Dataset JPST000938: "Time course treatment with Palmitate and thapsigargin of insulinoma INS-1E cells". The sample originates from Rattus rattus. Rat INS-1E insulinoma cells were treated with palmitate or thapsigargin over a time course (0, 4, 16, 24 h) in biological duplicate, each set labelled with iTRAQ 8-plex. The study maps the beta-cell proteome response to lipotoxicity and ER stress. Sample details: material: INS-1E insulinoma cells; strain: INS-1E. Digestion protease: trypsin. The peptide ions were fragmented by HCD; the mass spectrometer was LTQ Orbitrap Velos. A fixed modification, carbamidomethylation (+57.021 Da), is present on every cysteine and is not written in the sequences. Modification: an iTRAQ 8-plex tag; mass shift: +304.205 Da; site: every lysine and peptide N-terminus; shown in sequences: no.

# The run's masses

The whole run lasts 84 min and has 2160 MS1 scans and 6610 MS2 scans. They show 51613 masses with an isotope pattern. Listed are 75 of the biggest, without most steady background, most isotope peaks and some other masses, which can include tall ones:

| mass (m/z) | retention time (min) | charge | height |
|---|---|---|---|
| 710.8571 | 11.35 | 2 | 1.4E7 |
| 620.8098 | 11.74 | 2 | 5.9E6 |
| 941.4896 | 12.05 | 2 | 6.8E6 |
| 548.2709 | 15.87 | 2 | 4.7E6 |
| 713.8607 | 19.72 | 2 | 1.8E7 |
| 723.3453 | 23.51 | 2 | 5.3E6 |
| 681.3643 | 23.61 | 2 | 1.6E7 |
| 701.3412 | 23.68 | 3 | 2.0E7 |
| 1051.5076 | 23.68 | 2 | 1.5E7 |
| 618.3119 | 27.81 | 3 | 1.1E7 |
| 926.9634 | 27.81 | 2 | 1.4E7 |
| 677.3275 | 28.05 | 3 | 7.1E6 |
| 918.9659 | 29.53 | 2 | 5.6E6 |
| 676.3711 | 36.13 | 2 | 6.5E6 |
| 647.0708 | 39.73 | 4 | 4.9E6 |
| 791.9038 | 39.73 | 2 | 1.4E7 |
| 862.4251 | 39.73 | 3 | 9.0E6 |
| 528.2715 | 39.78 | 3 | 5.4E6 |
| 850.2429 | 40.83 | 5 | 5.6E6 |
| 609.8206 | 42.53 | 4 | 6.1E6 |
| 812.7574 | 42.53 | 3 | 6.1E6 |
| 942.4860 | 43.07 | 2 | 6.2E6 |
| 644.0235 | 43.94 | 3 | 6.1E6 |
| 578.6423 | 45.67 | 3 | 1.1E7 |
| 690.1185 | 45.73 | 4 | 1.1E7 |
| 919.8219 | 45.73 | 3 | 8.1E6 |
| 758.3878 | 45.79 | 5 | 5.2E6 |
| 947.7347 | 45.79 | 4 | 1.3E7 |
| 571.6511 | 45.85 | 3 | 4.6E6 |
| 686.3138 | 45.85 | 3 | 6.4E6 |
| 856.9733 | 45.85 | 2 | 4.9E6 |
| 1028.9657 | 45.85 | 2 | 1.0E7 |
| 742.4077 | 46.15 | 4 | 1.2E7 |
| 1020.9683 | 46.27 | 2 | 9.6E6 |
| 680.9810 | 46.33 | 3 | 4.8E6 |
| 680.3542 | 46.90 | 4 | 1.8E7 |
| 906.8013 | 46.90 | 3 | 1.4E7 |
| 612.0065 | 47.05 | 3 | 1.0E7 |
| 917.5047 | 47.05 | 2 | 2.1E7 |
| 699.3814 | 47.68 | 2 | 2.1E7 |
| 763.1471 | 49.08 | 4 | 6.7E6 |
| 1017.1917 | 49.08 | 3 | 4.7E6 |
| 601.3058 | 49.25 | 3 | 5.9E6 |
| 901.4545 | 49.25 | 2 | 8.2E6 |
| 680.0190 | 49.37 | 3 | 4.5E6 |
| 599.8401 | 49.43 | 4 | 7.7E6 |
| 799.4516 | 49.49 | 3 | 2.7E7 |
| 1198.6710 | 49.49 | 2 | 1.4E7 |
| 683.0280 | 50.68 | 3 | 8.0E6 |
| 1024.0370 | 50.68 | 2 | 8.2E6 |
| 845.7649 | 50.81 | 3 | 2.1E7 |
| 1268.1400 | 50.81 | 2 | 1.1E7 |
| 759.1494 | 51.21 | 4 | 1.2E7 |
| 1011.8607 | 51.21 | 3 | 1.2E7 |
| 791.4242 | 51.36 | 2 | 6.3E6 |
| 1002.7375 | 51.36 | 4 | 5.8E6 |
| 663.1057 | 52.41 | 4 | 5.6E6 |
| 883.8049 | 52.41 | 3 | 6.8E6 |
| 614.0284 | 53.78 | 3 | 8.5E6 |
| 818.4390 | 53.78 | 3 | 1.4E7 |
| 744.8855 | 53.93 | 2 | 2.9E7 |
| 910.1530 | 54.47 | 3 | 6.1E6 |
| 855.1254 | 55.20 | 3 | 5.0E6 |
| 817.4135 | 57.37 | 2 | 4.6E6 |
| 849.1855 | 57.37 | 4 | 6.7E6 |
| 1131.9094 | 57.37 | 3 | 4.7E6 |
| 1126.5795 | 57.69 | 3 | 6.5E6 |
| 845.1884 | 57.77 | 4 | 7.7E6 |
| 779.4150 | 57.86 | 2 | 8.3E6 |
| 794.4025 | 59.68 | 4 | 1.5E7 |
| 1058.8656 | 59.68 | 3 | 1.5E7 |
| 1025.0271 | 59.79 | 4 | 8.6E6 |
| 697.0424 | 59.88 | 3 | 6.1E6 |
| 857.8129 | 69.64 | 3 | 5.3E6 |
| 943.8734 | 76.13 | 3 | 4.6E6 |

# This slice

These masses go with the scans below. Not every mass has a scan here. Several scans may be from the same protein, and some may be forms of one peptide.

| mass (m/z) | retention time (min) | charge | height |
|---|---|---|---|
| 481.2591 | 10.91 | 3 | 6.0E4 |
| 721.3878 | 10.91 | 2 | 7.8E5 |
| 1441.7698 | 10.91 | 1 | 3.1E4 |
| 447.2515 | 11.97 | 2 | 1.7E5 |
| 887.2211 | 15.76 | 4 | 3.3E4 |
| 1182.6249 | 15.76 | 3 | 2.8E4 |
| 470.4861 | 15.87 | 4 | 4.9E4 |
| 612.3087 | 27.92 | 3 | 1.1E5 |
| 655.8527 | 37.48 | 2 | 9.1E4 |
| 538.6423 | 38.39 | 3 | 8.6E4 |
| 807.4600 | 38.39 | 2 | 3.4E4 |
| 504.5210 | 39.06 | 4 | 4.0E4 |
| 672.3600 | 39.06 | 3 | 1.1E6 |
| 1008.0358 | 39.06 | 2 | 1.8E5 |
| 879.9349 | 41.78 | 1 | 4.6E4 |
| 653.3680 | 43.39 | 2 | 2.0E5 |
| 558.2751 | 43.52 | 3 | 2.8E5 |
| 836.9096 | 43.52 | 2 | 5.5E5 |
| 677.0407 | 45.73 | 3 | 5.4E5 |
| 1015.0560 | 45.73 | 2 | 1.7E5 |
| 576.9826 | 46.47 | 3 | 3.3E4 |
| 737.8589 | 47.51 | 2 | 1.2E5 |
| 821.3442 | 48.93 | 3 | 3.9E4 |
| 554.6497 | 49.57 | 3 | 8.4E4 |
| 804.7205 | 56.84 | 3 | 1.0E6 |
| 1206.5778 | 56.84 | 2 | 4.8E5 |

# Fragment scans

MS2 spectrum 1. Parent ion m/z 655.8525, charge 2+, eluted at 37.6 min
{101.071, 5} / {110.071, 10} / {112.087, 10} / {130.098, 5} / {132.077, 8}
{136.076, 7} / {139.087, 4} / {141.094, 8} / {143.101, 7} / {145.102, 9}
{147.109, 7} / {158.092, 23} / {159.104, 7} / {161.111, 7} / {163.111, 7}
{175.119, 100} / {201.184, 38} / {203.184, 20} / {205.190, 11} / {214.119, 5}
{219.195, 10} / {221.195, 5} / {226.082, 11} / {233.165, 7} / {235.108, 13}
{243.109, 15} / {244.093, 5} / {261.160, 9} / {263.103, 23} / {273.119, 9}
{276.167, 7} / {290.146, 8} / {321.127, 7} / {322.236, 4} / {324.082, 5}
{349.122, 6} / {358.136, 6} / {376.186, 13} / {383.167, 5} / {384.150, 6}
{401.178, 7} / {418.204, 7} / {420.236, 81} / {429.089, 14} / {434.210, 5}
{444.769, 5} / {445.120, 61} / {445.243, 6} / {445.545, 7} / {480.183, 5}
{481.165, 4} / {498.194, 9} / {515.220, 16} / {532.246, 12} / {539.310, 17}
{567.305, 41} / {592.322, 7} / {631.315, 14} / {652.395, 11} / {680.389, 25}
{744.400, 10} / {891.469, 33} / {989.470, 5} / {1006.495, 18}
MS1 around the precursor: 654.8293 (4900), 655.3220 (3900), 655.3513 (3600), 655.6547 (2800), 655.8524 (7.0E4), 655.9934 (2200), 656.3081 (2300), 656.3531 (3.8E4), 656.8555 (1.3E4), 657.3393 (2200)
Best match: DFLVNQDR [99%]
From: LRP chaperone MESD (Mesd, Q5U2R7, Rattus norvegicus)
Labelled peaks:
* 175.119 = y1
* 420.236 = b1
* 567.305 = b2
* 891.469 = y7
* 680.389 = b3
* 158.092 = y1-17
* 539.310 = a2
* 515.220 = y4-17
* 243.109 = NQ internal
* 631.315 = y5
* 532.246 = y4
* 652.395 = a3
* 744.400 = y6
* 112.087 = R-17 immonium
* 273.119 = y2-17
* 261.160 = FL internal
* 290.146 = y2
* 401.178 = y3-17
* 233.165 = FL-28 internal
* 418.204 = y3
* 358.136 = NQD internal
* 244.093 = QD internal
* 101.071 = Q immonium
* 214.119 = VN internal

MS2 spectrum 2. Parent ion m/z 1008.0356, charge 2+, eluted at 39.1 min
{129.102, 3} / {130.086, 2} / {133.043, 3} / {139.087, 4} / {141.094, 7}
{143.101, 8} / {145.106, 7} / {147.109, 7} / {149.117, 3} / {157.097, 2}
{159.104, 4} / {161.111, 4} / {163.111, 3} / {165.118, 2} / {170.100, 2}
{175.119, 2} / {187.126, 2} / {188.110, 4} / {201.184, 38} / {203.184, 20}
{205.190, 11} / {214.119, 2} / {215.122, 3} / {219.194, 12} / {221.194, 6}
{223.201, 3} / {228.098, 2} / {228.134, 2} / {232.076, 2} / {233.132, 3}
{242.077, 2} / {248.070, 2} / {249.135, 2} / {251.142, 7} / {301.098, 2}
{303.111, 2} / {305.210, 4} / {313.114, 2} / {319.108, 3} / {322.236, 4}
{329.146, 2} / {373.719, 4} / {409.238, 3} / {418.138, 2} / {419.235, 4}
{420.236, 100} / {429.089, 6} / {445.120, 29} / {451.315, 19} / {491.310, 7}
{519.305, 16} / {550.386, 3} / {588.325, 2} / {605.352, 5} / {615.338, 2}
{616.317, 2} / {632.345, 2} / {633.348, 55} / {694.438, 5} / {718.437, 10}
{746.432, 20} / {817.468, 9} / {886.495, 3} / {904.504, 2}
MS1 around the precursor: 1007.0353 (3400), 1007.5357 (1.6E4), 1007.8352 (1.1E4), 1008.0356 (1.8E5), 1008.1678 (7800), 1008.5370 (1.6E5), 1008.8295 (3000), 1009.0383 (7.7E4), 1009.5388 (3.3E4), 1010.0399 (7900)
Best match: DVNLASCAADGSVK [99%]
From: U4/U6 small nuclear ribonucleoprotein Prp4 (Prpf4, D4A7J8, Rattus norvegicus)
Labelled peaks:
* 420.236 = b1
* 633.348 = b3
* 746.432 = b4
* 451.315 = y1
* 519.305 = b2
* 718.437 = a4
* 817.468 = b5
* 491.310 = a2
* 605.352 = a3
* 694.438 = y4
* 305.210 = tag ion
* 550.386 = y2
* 319.108 = ASC internal
* 133.043 = C(cam) immonium
* 886.495 = b6-18
* 248.070 = SC internal
* 615.338 = b3-18
* 904.504 = b6
* 214.119 = VN internal
* 228.134 = NL internal
* 418.138 = CAAD internal
* 301.098 = ASC-18 internal
* 616.317 = b3-17
* 303.111 = CAA internal
* 232.076 = CA internal

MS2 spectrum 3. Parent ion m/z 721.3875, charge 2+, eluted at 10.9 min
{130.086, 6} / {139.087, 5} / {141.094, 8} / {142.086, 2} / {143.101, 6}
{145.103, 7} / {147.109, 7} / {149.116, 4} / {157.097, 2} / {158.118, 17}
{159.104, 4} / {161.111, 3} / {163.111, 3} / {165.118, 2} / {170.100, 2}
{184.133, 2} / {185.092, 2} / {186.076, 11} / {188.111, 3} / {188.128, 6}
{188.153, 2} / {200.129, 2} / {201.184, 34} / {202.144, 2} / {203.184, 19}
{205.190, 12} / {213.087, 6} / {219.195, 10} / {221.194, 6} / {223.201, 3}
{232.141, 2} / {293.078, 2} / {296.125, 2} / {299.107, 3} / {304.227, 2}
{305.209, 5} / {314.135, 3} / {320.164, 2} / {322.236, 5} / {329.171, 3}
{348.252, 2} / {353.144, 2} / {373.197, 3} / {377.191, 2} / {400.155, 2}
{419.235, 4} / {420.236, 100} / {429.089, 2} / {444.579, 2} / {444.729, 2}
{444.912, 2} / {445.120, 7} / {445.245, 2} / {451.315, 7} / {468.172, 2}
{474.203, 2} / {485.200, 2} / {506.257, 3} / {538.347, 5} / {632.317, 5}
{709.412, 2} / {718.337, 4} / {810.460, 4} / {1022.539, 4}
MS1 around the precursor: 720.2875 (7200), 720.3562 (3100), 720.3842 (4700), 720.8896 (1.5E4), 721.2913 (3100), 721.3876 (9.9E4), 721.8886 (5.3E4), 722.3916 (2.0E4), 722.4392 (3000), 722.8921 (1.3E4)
Best match: DPDTGNSK [99%]
From: Splicing factor 3B subunit 4 (Sf3b4, Q6AYL5, Rattus norvegicus)
Labelled peaks:
* 420.236 = b1
* 451.315 = y1
* 632.317 = b3
* 538.347 = y2
* 305.209 = tag ion
* 1022.539 = y7
* 810.460 = y5
* 314.135 = PDT internal
* 709.412 = y4
* 296.125 = PDT-18 internal
* 485.200 = PDTGN internal

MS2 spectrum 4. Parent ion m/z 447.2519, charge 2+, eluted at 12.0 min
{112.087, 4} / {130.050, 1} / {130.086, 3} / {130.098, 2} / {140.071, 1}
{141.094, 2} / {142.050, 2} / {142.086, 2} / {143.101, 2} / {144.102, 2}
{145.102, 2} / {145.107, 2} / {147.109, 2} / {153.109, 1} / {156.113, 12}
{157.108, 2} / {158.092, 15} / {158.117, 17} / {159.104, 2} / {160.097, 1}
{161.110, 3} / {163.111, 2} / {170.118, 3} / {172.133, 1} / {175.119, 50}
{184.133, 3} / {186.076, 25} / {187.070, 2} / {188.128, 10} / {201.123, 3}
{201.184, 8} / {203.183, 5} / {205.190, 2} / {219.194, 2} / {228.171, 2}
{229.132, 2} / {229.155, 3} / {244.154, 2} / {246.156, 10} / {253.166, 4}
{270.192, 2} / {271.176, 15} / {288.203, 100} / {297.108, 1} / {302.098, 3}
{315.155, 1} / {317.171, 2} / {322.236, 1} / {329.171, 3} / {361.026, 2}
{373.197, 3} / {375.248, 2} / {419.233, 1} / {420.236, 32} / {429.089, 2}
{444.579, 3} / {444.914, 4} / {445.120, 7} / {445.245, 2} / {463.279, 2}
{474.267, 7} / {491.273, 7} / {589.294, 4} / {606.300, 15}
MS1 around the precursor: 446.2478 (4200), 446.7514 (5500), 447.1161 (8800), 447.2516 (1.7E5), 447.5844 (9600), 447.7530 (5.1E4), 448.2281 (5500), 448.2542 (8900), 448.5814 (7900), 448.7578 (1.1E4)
Best match: unidentified

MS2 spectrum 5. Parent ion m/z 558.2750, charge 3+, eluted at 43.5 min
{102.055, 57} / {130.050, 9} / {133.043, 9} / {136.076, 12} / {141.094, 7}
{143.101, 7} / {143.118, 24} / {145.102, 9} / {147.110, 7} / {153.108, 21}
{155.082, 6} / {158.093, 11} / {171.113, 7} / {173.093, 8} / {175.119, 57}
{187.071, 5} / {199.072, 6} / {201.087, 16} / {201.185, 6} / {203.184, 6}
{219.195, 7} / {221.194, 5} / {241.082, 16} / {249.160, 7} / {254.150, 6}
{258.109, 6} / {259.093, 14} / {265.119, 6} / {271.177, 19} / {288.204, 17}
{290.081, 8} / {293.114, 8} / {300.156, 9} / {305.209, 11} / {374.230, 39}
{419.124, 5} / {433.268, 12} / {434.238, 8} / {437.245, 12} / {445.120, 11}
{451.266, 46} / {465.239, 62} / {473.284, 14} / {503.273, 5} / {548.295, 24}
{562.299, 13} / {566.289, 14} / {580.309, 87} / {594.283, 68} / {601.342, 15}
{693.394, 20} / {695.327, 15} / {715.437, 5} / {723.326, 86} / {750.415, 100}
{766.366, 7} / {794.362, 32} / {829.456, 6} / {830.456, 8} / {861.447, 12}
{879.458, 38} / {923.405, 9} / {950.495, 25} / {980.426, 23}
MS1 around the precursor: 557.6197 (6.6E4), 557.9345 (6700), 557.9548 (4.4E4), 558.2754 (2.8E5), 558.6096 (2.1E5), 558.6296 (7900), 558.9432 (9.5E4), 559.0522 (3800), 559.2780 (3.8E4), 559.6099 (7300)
Best match: CEEAEGIEYLR [99%]
From: RAP1 GTPase activating protein 2 (Rap1gap2, A0A8I6AMZ1, Rattus norvegicus)
Labelled peaks:
* 750.415 = y6
* 580.309 = y4
* 723.326 = b3
* 594.283 = b2
* 465.239 = b1
* 102.055 = E immonium
* 175.119 = y1
* 451.266 = y3
* 879.458 = y7
* 794.362 = b4
* 950.495 = y8
* 143.118 = GI-28 internal
* 980.426 = b6
* 693.394 = y5
* 271.177 = y2-17
* 288.204 = y2
* 201.087 = EA internal
* 241.082 = EE-18 internal
* 695.327 = a3
* 259.093 = EE internal
* 566.289 = a2
* 562.299 = y4-18
* 861.447 = y7-18
* 136.076 = Y immonium
* 437.245 = a1
* 305.209 = tag ion
* 158.093 = y1-17
* 300.156 = EGI internal
* 133.043 = C(cam) immonium
* 923.405 = b5
* 173.093 = EA-28 internal
* 434.238 = y3-17
* 293.114 = EY internal
* 766.366 = a4
* 171.113 = GI internal
* 258.109 = AEG internal
* 265.119 = EY-28 internal
* 187.071 = EG internal

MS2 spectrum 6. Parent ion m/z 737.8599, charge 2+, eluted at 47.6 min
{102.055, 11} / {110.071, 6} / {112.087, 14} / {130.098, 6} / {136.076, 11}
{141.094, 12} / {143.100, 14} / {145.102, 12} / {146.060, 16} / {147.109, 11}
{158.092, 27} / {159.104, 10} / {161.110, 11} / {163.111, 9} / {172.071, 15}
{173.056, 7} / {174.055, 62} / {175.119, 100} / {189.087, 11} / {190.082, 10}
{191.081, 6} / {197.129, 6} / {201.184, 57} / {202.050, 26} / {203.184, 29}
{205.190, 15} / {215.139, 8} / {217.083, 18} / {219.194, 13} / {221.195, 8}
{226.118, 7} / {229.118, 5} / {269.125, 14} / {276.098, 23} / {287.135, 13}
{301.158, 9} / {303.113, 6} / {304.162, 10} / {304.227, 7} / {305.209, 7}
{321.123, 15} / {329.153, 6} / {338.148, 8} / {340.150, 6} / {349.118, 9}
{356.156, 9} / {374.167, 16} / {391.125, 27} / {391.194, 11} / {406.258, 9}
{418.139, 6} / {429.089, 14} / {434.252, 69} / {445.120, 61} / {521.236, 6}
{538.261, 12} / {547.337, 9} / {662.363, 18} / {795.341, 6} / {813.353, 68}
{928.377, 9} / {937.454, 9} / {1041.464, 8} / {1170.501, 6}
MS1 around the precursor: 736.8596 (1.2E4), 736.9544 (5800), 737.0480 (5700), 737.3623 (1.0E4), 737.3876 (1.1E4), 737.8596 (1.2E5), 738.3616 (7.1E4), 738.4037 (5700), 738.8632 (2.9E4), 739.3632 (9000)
Best match: EIDGW(diox)FSER [90%]
From: Zinc fingers and homeoboxes protein 3 (Zhx3, Q80Z36, Rattus norvegicus)
Labelled peaks:
* 175.119 = y1
* 434.252 = b1
* 813.353 = y6
* 158.092 = y1-17
* 391.125 = DGW(diox) internal
* 662.363 = b3
* 374.167 = y3-17
* 112.087 = R-17 immonium
* 287.135 = y2-17
* 538.261 = y4
* 391.194 = y3
* 102.055 = E immonium
* 304.162 = y2
* 547.337 = b2
* 406.258 = a1
* 928.377 = y7
* 937.454 = b5
* 1041.464 = y8
* 305.209 = tag ion
* 521.236 = y8(2+)
* 795.341 = y6-18

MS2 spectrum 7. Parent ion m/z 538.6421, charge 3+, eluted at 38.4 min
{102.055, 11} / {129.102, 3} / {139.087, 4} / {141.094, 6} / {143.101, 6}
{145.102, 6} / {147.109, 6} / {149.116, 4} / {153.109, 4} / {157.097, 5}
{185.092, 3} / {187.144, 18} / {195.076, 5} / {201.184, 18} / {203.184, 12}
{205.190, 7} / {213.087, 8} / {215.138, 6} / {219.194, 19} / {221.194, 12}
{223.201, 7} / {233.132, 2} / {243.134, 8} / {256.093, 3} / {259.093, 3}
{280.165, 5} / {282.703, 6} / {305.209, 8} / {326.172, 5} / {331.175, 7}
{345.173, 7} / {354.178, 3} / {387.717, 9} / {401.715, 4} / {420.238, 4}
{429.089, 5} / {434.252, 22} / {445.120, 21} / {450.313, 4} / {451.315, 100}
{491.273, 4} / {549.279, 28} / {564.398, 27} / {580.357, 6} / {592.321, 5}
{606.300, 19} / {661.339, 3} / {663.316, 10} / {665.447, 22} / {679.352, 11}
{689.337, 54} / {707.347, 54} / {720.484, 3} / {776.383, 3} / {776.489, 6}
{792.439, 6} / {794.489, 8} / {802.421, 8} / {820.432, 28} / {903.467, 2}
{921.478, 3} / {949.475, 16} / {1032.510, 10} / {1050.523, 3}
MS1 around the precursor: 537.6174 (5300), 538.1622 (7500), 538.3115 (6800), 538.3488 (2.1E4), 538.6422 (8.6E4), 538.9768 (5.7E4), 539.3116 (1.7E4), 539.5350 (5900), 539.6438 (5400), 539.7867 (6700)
Best match: EDGTLETLK [99%]
From: HEAT repeat-containing protein 3 (Heatr3, D3ZV81, Rattus norvegicus)
Labelled peaks:
* 451.315 = y1
* 689.337 = b4-18
* 707.347 = b4
* 820.432 = b5
* 549.279 = b2
* 564.398 = y2
* 434.252 = b1
* 665.447 = y3
* 606.300 = b3
* 187.144 = TL-28 internal
* 949.475 = b6
* 679.352 = a4
* 102.055 = E immonium
* 1032.510 = b7-18
* 305.209 = tag ion
* 794.489 = y4
* 802.421 = b5-18
* 243.134 = LE internal
* 215.138 = TL internal
* 792.439 = a5
* 282.703 = y2(2+)
* 921.478 = a6
* 1050.523 = b7

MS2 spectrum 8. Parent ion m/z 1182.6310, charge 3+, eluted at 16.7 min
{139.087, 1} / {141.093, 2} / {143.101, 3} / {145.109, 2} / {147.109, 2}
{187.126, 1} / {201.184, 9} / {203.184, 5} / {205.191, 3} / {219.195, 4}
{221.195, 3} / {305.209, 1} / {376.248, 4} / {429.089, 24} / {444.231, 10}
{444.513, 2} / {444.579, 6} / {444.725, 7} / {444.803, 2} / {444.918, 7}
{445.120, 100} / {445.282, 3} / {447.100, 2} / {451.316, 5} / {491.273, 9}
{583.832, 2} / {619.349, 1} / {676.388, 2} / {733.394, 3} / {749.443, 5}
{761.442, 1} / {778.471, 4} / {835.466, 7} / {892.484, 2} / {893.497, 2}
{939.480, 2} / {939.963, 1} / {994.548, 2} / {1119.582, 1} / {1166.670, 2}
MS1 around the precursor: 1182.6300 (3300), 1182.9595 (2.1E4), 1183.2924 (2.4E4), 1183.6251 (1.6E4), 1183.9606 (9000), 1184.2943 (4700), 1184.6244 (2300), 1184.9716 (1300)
Best match: ADAGKDANNPAENGDAKTDQAQK [99%]
From: Non-histone chromosomal protein HMG-17 (ENSRNOG00000068549, A0A8I6AC51, Rattus norvegicus)
Labelled peaks:
* 491.273 = b2
* 835.466 = y10(2+)
* 749.443 = y8(2+)
* 451.316 = y1
* 778.471 = y4
* 376.248 = b1
* 733.394 = b9(2+)
* 893.497 = y5
* 583.832 = b6(2+)
* 994.548 = y6
* 676.388 = DAGK internal
* 892.484 = y11(2+)
* 761.442 = y4-17
* 305.209 = tag ion

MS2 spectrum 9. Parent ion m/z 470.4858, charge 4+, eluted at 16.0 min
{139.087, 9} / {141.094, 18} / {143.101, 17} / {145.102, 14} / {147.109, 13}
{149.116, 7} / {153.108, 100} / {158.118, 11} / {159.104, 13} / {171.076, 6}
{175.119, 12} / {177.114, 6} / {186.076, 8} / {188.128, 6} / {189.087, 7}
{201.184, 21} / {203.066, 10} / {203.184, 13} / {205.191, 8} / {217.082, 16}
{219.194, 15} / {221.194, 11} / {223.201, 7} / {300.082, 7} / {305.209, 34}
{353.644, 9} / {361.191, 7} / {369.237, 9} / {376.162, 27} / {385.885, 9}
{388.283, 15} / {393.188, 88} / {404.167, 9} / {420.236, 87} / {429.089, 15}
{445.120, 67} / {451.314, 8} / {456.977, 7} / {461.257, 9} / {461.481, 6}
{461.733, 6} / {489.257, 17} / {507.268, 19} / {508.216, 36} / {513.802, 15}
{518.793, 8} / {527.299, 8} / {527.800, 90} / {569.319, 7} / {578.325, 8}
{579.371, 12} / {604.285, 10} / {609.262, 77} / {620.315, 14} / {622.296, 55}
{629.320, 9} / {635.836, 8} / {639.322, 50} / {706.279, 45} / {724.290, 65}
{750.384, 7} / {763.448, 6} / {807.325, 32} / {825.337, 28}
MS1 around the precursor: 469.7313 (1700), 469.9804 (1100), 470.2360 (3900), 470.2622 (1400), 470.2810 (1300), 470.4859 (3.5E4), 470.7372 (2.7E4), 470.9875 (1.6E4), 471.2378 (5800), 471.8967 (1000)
Best match: DSDKTDTDW(diox)R [90%]
From: Eukaryotic translation initiation factor 4B (Eif4b, Q5RKG9, Rattus norvegicus)
Labelled peaks:
* 527.800 = b4(2+)
* 393.188 = y2
* 420.236 = b1
* 609.262 = y4
* 724.290 = y5
* 622.296 = b3
* 706.279 = y5-18
* 508.216 = y3
* 305.209 = tag ion
* 807.325 = y6-18
* 825.337 = y6
* 376.162 = y2-17
* 507.268 = b2
* 489.257 = b2-18
* 217.082 = TD internal
* 620.315 = y7-18(2+)
* 175.119 = y1
* 203.066 = SD internal
* 604.285 = b3-18
* 629.320 = y7(2+)
* 353.644 = y5-18(2+)
* 404.167 = y6-18(2+)
* 635.836 = b6(2+)
* 518.793 = b4-18(2+)
* 578.325 = b5(2+)
* 189.087 = TD-28 internal
* 569.319 = b5-18(2+)

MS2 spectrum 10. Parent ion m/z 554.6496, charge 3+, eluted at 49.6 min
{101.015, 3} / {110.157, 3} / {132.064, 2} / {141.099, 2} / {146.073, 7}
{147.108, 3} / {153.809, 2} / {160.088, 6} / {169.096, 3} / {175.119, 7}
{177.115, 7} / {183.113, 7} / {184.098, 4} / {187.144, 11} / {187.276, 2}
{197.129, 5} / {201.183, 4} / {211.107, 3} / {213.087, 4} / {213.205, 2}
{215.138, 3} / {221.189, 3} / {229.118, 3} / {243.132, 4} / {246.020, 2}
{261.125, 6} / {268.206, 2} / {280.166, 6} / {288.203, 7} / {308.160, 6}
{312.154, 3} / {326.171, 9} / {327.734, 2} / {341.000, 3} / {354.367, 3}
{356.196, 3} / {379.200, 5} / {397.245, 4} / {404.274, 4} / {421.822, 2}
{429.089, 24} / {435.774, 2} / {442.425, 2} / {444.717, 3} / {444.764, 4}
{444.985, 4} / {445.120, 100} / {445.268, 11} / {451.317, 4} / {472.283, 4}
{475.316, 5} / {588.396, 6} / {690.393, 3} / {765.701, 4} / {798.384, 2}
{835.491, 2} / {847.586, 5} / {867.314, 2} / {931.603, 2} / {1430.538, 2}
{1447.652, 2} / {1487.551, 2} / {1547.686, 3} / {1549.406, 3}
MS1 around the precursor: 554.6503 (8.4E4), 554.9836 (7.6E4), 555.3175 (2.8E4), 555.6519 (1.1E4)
Best match: none found

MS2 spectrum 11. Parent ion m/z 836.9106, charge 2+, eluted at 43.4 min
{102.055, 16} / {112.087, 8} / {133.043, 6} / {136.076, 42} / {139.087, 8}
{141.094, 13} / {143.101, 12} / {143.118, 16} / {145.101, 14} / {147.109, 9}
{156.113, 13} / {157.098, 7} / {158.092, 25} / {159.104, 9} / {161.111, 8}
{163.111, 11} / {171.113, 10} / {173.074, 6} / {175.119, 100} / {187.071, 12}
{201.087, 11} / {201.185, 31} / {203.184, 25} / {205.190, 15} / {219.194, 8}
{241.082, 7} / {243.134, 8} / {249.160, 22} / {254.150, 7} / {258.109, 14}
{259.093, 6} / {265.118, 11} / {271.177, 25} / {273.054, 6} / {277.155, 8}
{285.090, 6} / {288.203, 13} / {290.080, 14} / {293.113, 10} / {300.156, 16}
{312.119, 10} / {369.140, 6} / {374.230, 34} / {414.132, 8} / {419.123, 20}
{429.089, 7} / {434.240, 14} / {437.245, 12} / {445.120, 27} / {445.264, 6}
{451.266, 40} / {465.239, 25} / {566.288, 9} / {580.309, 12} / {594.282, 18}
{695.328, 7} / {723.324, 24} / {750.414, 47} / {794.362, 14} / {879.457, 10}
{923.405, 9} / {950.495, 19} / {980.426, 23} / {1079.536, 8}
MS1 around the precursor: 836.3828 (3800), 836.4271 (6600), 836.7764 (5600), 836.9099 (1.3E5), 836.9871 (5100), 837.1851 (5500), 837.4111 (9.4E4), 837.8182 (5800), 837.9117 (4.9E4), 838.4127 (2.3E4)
The same neutral mass as scan 5, at another charge and at about the same time. Shared peaks include scan 5's b6, y1, y2, y3, y4, y6, y7 and y8.
Best match: CEEAEGIEYLR [99%]
From: RAP1 GTPase activating protein 2 (Rap1gap2, A0A8I6AMZ1, Rattus norvegicus)
Labelled peaks:
* 175.119 = y1
* 750.414 = y6
* 136.076 = Y immonium
* 451.266 = y3
* 271.177 = y2-17
* 158.092 = y1-17
* 465.239 = b1
* 723.324 = b3
* 980.426 = b6
* 249.160 = YL-28 internal
* 950.495 = y8
* 594.282 = b2
* 143.118 = GI-28 internal
* 102.055 = E immonium
* 300.156 = EGI internal
* 794.362 = b4
* 258.109 = AEG internal
* 434.240 = y3-17
* 288.203 = y2
* 580.309 = y4
* 187.071 = EG internal
* 437.245 = a1
* 201.087 = EA internal
* 265.118 = EY-28 internal
* 879.457 = y7
* 293.113 = EY internal
* 171.113 = GI internal
* 566.288 = a2
* 923.405 = b5
* 112.087 = R-17 immonium
* 243.134 = IE internal
* 1079.536 = y9
* 277.155 = YL internal
* 695.328 = a3
* 241.082 = EE-18 internal
* 259.093 = EE internal
* 133.043 = C(cam) immonium

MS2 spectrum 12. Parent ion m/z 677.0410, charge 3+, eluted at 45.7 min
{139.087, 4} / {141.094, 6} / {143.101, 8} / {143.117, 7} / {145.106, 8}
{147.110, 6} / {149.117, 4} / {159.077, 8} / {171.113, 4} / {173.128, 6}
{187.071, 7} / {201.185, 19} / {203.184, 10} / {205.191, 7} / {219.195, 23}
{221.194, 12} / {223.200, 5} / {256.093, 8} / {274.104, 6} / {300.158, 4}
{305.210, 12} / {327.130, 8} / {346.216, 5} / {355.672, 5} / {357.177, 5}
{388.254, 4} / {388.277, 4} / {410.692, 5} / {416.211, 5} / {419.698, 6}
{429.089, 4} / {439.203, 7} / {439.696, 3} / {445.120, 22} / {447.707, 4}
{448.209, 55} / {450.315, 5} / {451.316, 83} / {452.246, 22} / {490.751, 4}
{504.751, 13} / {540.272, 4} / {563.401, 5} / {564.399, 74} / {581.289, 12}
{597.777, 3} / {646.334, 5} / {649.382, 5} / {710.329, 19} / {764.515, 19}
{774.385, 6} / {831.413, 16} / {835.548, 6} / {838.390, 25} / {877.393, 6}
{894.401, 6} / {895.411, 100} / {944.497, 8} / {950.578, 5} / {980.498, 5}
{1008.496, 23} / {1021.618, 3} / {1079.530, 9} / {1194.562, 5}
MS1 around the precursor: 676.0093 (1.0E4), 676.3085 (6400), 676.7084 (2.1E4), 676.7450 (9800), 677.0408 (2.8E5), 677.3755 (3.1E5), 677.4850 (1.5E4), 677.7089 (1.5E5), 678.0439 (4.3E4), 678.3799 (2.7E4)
Best match: M(ox)EEQGLADASLLK [99%]
From: Ataxin-10 (Atxn10, Q9ER24, Rattus norvegicus)
Labelled peaks:
* 895.411 = b5
* 451.316 = y1
* 564.399 = y2
* 838.390 = b4
* 1008.496 = b6
* 452.246 = b1
* 710.329 = b3
* 764.515 = y4
* 831.413 = b5-64
* 581.289 = b2
* 305.210 = tag ion
* 1079.530 = b7
* 944.497 = b6-64
* 159.077 = AS internal
* 256.093 = DAS-18 internal
* 143.117 = GL-28 internal
* 187.071 = AD internal
* 774.385 = b4-64
* 835.548 = y5
* 877.393 = b5-18
* 274.104 = DAS internal
* 950.578 = y6
* 357.177 = GLAD internal
* 980.498 = a6
* 646.334 = b3-64
* 1194.562 = b8
* 300.158 = LAD internal
* 171.113 = GL internal
* 1021.618 = y7

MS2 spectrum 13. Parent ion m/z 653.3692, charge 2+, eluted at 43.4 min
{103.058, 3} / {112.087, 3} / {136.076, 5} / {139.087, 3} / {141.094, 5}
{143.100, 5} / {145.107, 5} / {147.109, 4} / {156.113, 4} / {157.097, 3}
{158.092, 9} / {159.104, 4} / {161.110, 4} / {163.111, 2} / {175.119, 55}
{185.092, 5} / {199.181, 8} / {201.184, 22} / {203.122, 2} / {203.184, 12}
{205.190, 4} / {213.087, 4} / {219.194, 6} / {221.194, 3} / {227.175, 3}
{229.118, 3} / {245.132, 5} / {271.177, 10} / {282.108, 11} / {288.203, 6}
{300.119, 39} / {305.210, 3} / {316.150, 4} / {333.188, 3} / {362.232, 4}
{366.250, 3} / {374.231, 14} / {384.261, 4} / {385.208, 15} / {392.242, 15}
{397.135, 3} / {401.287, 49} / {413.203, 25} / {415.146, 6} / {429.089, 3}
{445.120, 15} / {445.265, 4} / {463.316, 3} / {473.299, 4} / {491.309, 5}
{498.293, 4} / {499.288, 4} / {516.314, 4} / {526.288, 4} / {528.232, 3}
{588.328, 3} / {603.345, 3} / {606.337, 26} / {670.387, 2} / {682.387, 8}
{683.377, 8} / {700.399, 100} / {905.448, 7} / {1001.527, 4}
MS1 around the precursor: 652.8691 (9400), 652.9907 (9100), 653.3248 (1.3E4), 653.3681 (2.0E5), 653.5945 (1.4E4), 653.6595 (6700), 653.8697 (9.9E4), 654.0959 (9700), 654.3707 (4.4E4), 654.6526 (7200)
Best match: SVDPSDLIR [99%]
From: ALMS1, centrosome and basal body associated protein (Alms1, A0A8I6G4M9, Rattus norvegicus)
Labelled peaks:
* 700.399 = y6
* 175.119 = y1
* 401.287 = y3
* 300.119 = DPS internal
* 606.337 = b3
* 413.203 = PSDL internal
* 392.242 = b1
* 282.108 = DPS-18 internal
* 271.177 = y2-17
* 158.092 = y1-17
* 683.377 = y6-17
* 682.387 = y6-18
* 199.181 = LI-28 internal
* 905.448 = b6
* 415.146 = DPSD internal
* 288.203 = y2
* 185.092 = PS internal
* 491.309 = b2
* 316.150 = SDL internal
* 516.314 = y4
* 526.288 = PSDLI internal
* 213.087 = DP internal
* 499.288 = y4-17
* 384.261 = y3-17
* 473.299 = b2-18
* 463.316 = a2
* 157.097 = PS-28 internal
* 227.175 = LI internal
* 603.345 = y5
* 305.210 = tag ion
* 112.087 = R-17 immonium
* 588.328 = b3-18
* 229.118 = DL internal

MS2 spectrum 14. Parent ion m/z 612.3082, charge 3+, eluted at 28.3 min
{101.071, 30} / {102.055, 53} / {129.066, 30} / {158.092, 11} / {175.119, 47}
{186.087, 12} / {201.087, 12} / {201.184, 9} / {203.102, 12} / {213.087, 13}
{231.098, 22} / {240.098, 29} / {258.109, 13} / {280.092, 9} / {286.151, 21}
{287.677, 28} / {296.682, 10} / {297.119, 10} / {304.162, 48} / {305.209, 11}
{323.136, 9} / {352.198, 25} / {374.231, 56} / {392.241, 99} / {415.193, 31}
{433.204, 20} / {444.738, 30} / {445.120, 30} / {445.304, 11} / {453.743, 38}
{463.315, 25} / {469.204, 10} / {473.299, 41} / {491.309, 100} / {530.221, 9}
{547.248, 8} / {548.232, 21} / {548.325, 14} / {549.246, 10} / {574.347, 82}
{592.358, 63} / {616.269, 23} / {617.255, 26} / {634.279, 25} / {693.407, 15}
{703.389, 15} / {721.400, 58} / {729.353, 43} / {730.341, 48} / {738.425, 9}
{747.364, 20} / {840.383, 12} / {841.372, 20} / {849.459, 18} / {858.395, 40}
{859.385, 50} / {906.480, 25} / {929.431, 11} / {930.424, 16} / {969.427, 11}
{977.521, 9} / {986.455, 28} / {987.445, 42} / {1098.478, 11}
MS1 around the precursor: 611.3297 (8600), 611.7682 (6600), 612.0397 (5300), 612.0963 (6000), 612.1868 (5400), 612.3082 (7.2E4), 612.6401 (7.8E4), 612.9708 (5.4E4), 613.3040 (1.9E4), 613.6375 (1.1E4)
Best match: SVTEQGAE(-h2o)LSNEER [75%]; or SVTEQGAELS(-h2o)NEER [10%]
From: 14-3-3 protein zeta/delta (Ywhaz, P63102, Rattus norvegicus)
Labelled peaks, taking the likeliest candidate:
* 491.309 = b2
* 392.241 = b1
* 574.347 = b3-18
* 592.358 = b3
* 721.400 = b4
* 102.055 = E immonium
* 730.341 = y6-17
* 304.162 = y2
* 175.119 = y1
* 729.353 = y6-18
* 473.299 = b2-18
* 858.395 = y7
* 415.193 = y3-18
* 129.066 = GA internal
* 101.071 = Q immonium
* 240.098 = GAE(-h2o) internal
* 986.455 = y9
* 617.255 = y5-17
* 634.279 = y5
* 906.480 = b6
* 463.315 = a2
* 616.269 = y5-18
* 231.098 = TE internal
* 286.151 = y2-18
* 841.372 = y7-17
* 433.204 = y3
* 747.364 = y6
* 849.459 = b5
* 703.389 = b4-18
* 693.407 = a4
* 213.087 = TE-18 internal
* 258.109 = EQ internal
* 840.383 = y7-18
* 186.087 = QG internal
* 203.102 = TE-28 internal
* 305.209 = tag ion
* 929.431 = y8
* 158.092 = y1-17
* 969.427 = y9-17
* 549.246 = y10-17(2+)
* 530.221 = y4-17
* 977.521 = b7
* 547.248 = y4

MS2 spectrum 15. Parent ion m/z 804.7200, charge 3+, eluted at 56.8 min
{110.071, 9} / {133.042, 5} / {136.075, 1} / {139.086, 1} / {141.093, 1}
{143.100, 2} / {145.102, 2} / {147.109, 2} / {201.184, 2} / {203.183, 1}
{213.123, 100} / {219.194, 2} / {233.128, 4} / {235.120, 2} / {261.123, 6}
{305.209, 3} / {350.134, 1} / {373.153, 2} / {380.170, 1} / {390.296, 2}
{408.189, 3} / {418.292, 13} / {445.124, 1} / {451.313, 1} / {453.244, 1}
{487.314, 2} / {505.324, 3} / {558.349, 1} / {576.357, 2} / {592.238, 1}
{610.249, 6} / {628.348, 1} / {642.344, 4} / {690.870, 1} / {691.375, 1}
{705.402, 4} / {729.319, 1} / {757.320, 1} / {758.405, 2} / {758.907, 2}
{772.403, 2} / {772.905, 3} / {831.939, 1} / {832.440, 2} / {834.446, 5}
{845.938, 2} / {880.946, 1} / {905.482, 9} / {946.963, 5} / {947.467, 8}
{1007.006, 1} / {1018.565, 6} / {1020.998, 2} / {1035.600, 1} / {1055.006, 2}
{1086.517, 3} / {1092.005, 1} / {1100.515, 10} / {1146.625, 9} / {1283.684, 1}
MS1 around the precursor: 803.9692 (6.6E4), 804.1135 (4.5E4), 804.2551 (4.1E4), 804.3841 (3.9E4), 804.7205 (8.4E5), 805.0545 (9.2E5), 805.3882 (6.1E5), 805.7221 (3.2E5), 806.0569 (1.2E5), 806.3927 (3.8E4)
Best match: ISAEEALQHPYFSDFCPP [99%]
From: Cyclin-dependent kinase 5 (Cdk5, Q03114, Rattus norvegicus)
Labelled peaks:
* 213.123 = y2
* 418.292 = b1
* 1100.515 = b16(2+)
* 905.482 = b6
* 1146.625 = b8
* 110.071 = H immonium
* 947.467 = b14(2+) M+1
* 1018.565 = b7
* 261.123 = PY internal
* 610.249 = PYFSD internal
* 834.446 = b5
* 946.963 = b14(2+)
* 133.042 = C(cam) immonium
* 233.128 = PY-28 internal
* 642.344 = b9(2+)
* 705.402 = b4
* 408.189 = PYF internal
* 305.209 = tag ion
* 505.324 = b2
* 772.905 = b11(2+) M+1
* 390.296 = a1
* 576.357 = b3
* 235.120 = HP internal
* 845.938 = b12(2+)
* 772.403 = b11(2+)
* 373.153 = y3
* 487.314 = b2-18
* 350.134 = FSD internal
* 1283.684 = b9
* 880.946 = b13-17(2+)
* 691.375 = b10(2+) M+1
* 136.075 = Y immonium
* 1092.005 = b16-17(2+)
* 757.320 = PYFSDF internal
* 690.870 = b10(2+)
* 558.349 = b3-18

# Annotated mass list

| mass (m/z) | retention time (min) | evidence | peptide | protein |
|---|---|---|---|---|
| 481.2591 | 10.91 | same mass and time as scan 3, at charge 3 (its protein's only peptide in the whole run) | DPDTGNSK | Sf3b4 (rests on one peptide) |
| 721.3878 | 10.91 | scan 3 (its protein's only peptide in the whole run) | DPDTGNSK | Sf3b4 (rests on one peptide) |
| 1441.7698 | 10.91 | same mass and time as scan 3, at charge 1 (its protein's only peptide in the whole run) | DPDTGNSK | Sf3b4 (rests on one peptide) |
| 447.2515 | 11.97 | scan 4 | no label | - |
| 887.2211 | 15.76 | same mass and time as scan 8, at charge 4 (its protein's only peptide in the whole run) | ADAGKDANNPAENGDAKTDQAQK | Non-histone chromosomal protein HMG-17 (A0A8I6AC51) (rests on one peptide) |
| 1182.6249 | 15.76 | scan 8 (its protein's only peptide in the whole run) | ADAGKDANNPAENGDAKTDQAQK | Non-histone chromosomal protein HMG-17 (A0A8I6AC51) (rests on one peptide) |
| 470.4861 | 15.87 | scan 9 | DSDKTDTDW(diox)R | Eif4b |
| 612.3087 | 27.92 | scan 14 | SVTEQGAE(-h2o)LSNEER (site uncertain) | Ywhaz |
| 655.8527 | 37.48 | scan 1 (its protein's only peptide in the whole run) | DFLVNQDR | Mesd (rests on one peptide) |
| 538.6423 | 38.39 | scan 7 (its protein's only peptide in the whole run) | EDGTLETLK | Heatr3 (rests on one peptide) |
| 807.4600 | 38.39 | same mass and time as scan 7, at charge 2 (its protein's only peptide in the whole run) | EDGTLETLK | Heatr3 (rests on one peptide) |
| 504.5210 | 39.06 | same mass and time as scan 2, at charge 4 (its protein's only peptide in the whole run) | DVNLASCAADGSVK | Prpf4 (rests on one peptide) |
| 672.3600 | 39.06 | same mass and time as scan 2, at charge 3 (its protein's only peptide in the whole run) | DVNLASCAADGSVK | Prpf4 (rests on one peptide) |
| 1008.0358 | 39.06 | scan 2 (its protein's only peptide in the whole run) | DVNLASCAADGSVK | Prpf4 (rests on one peptide) |
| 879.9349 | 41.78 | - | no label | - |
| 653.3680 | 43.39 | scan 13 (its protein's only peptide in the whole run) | SVDPSDLIR | Alms1 (rests on one peptide) |
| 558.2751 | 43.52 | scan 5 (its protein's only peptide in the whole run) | CEEAEGIEYLR | Rap1gap2 (rests on one peptide) |
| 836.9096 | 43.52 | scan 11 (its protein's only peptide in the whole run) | CEEAEGIEYLR | Rap1gap2 (rests on one peptide) |
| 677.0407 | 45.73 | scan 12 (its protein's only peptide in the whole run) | M(ox)EEQGLADASLLK | Atxn10 (rests on one peptide) |
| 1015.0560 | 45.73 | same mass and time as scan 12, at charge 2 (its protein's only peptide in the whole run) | M(ox)EEQGLADASLLK | Atxn10 (rests on one peptide) |
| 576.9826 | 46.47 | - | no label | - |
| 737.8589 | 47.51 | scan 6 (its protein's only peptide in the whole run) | EIDGW(diox)FSER | Zhx3 (rests on one peptide) |
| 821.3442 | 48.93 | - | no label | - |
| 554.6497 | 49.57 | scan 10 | no label | - |
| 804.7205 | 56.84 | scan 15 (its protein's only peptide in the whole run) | ISAEEALQHPYFSDFCPP | Cdk5 (rests on one peptide) |
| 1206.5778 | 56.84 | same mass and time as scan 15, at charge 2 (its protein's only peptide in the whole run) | ISAEEALQHPYFSDFCPP | Cdk5 (rests on one peptide) |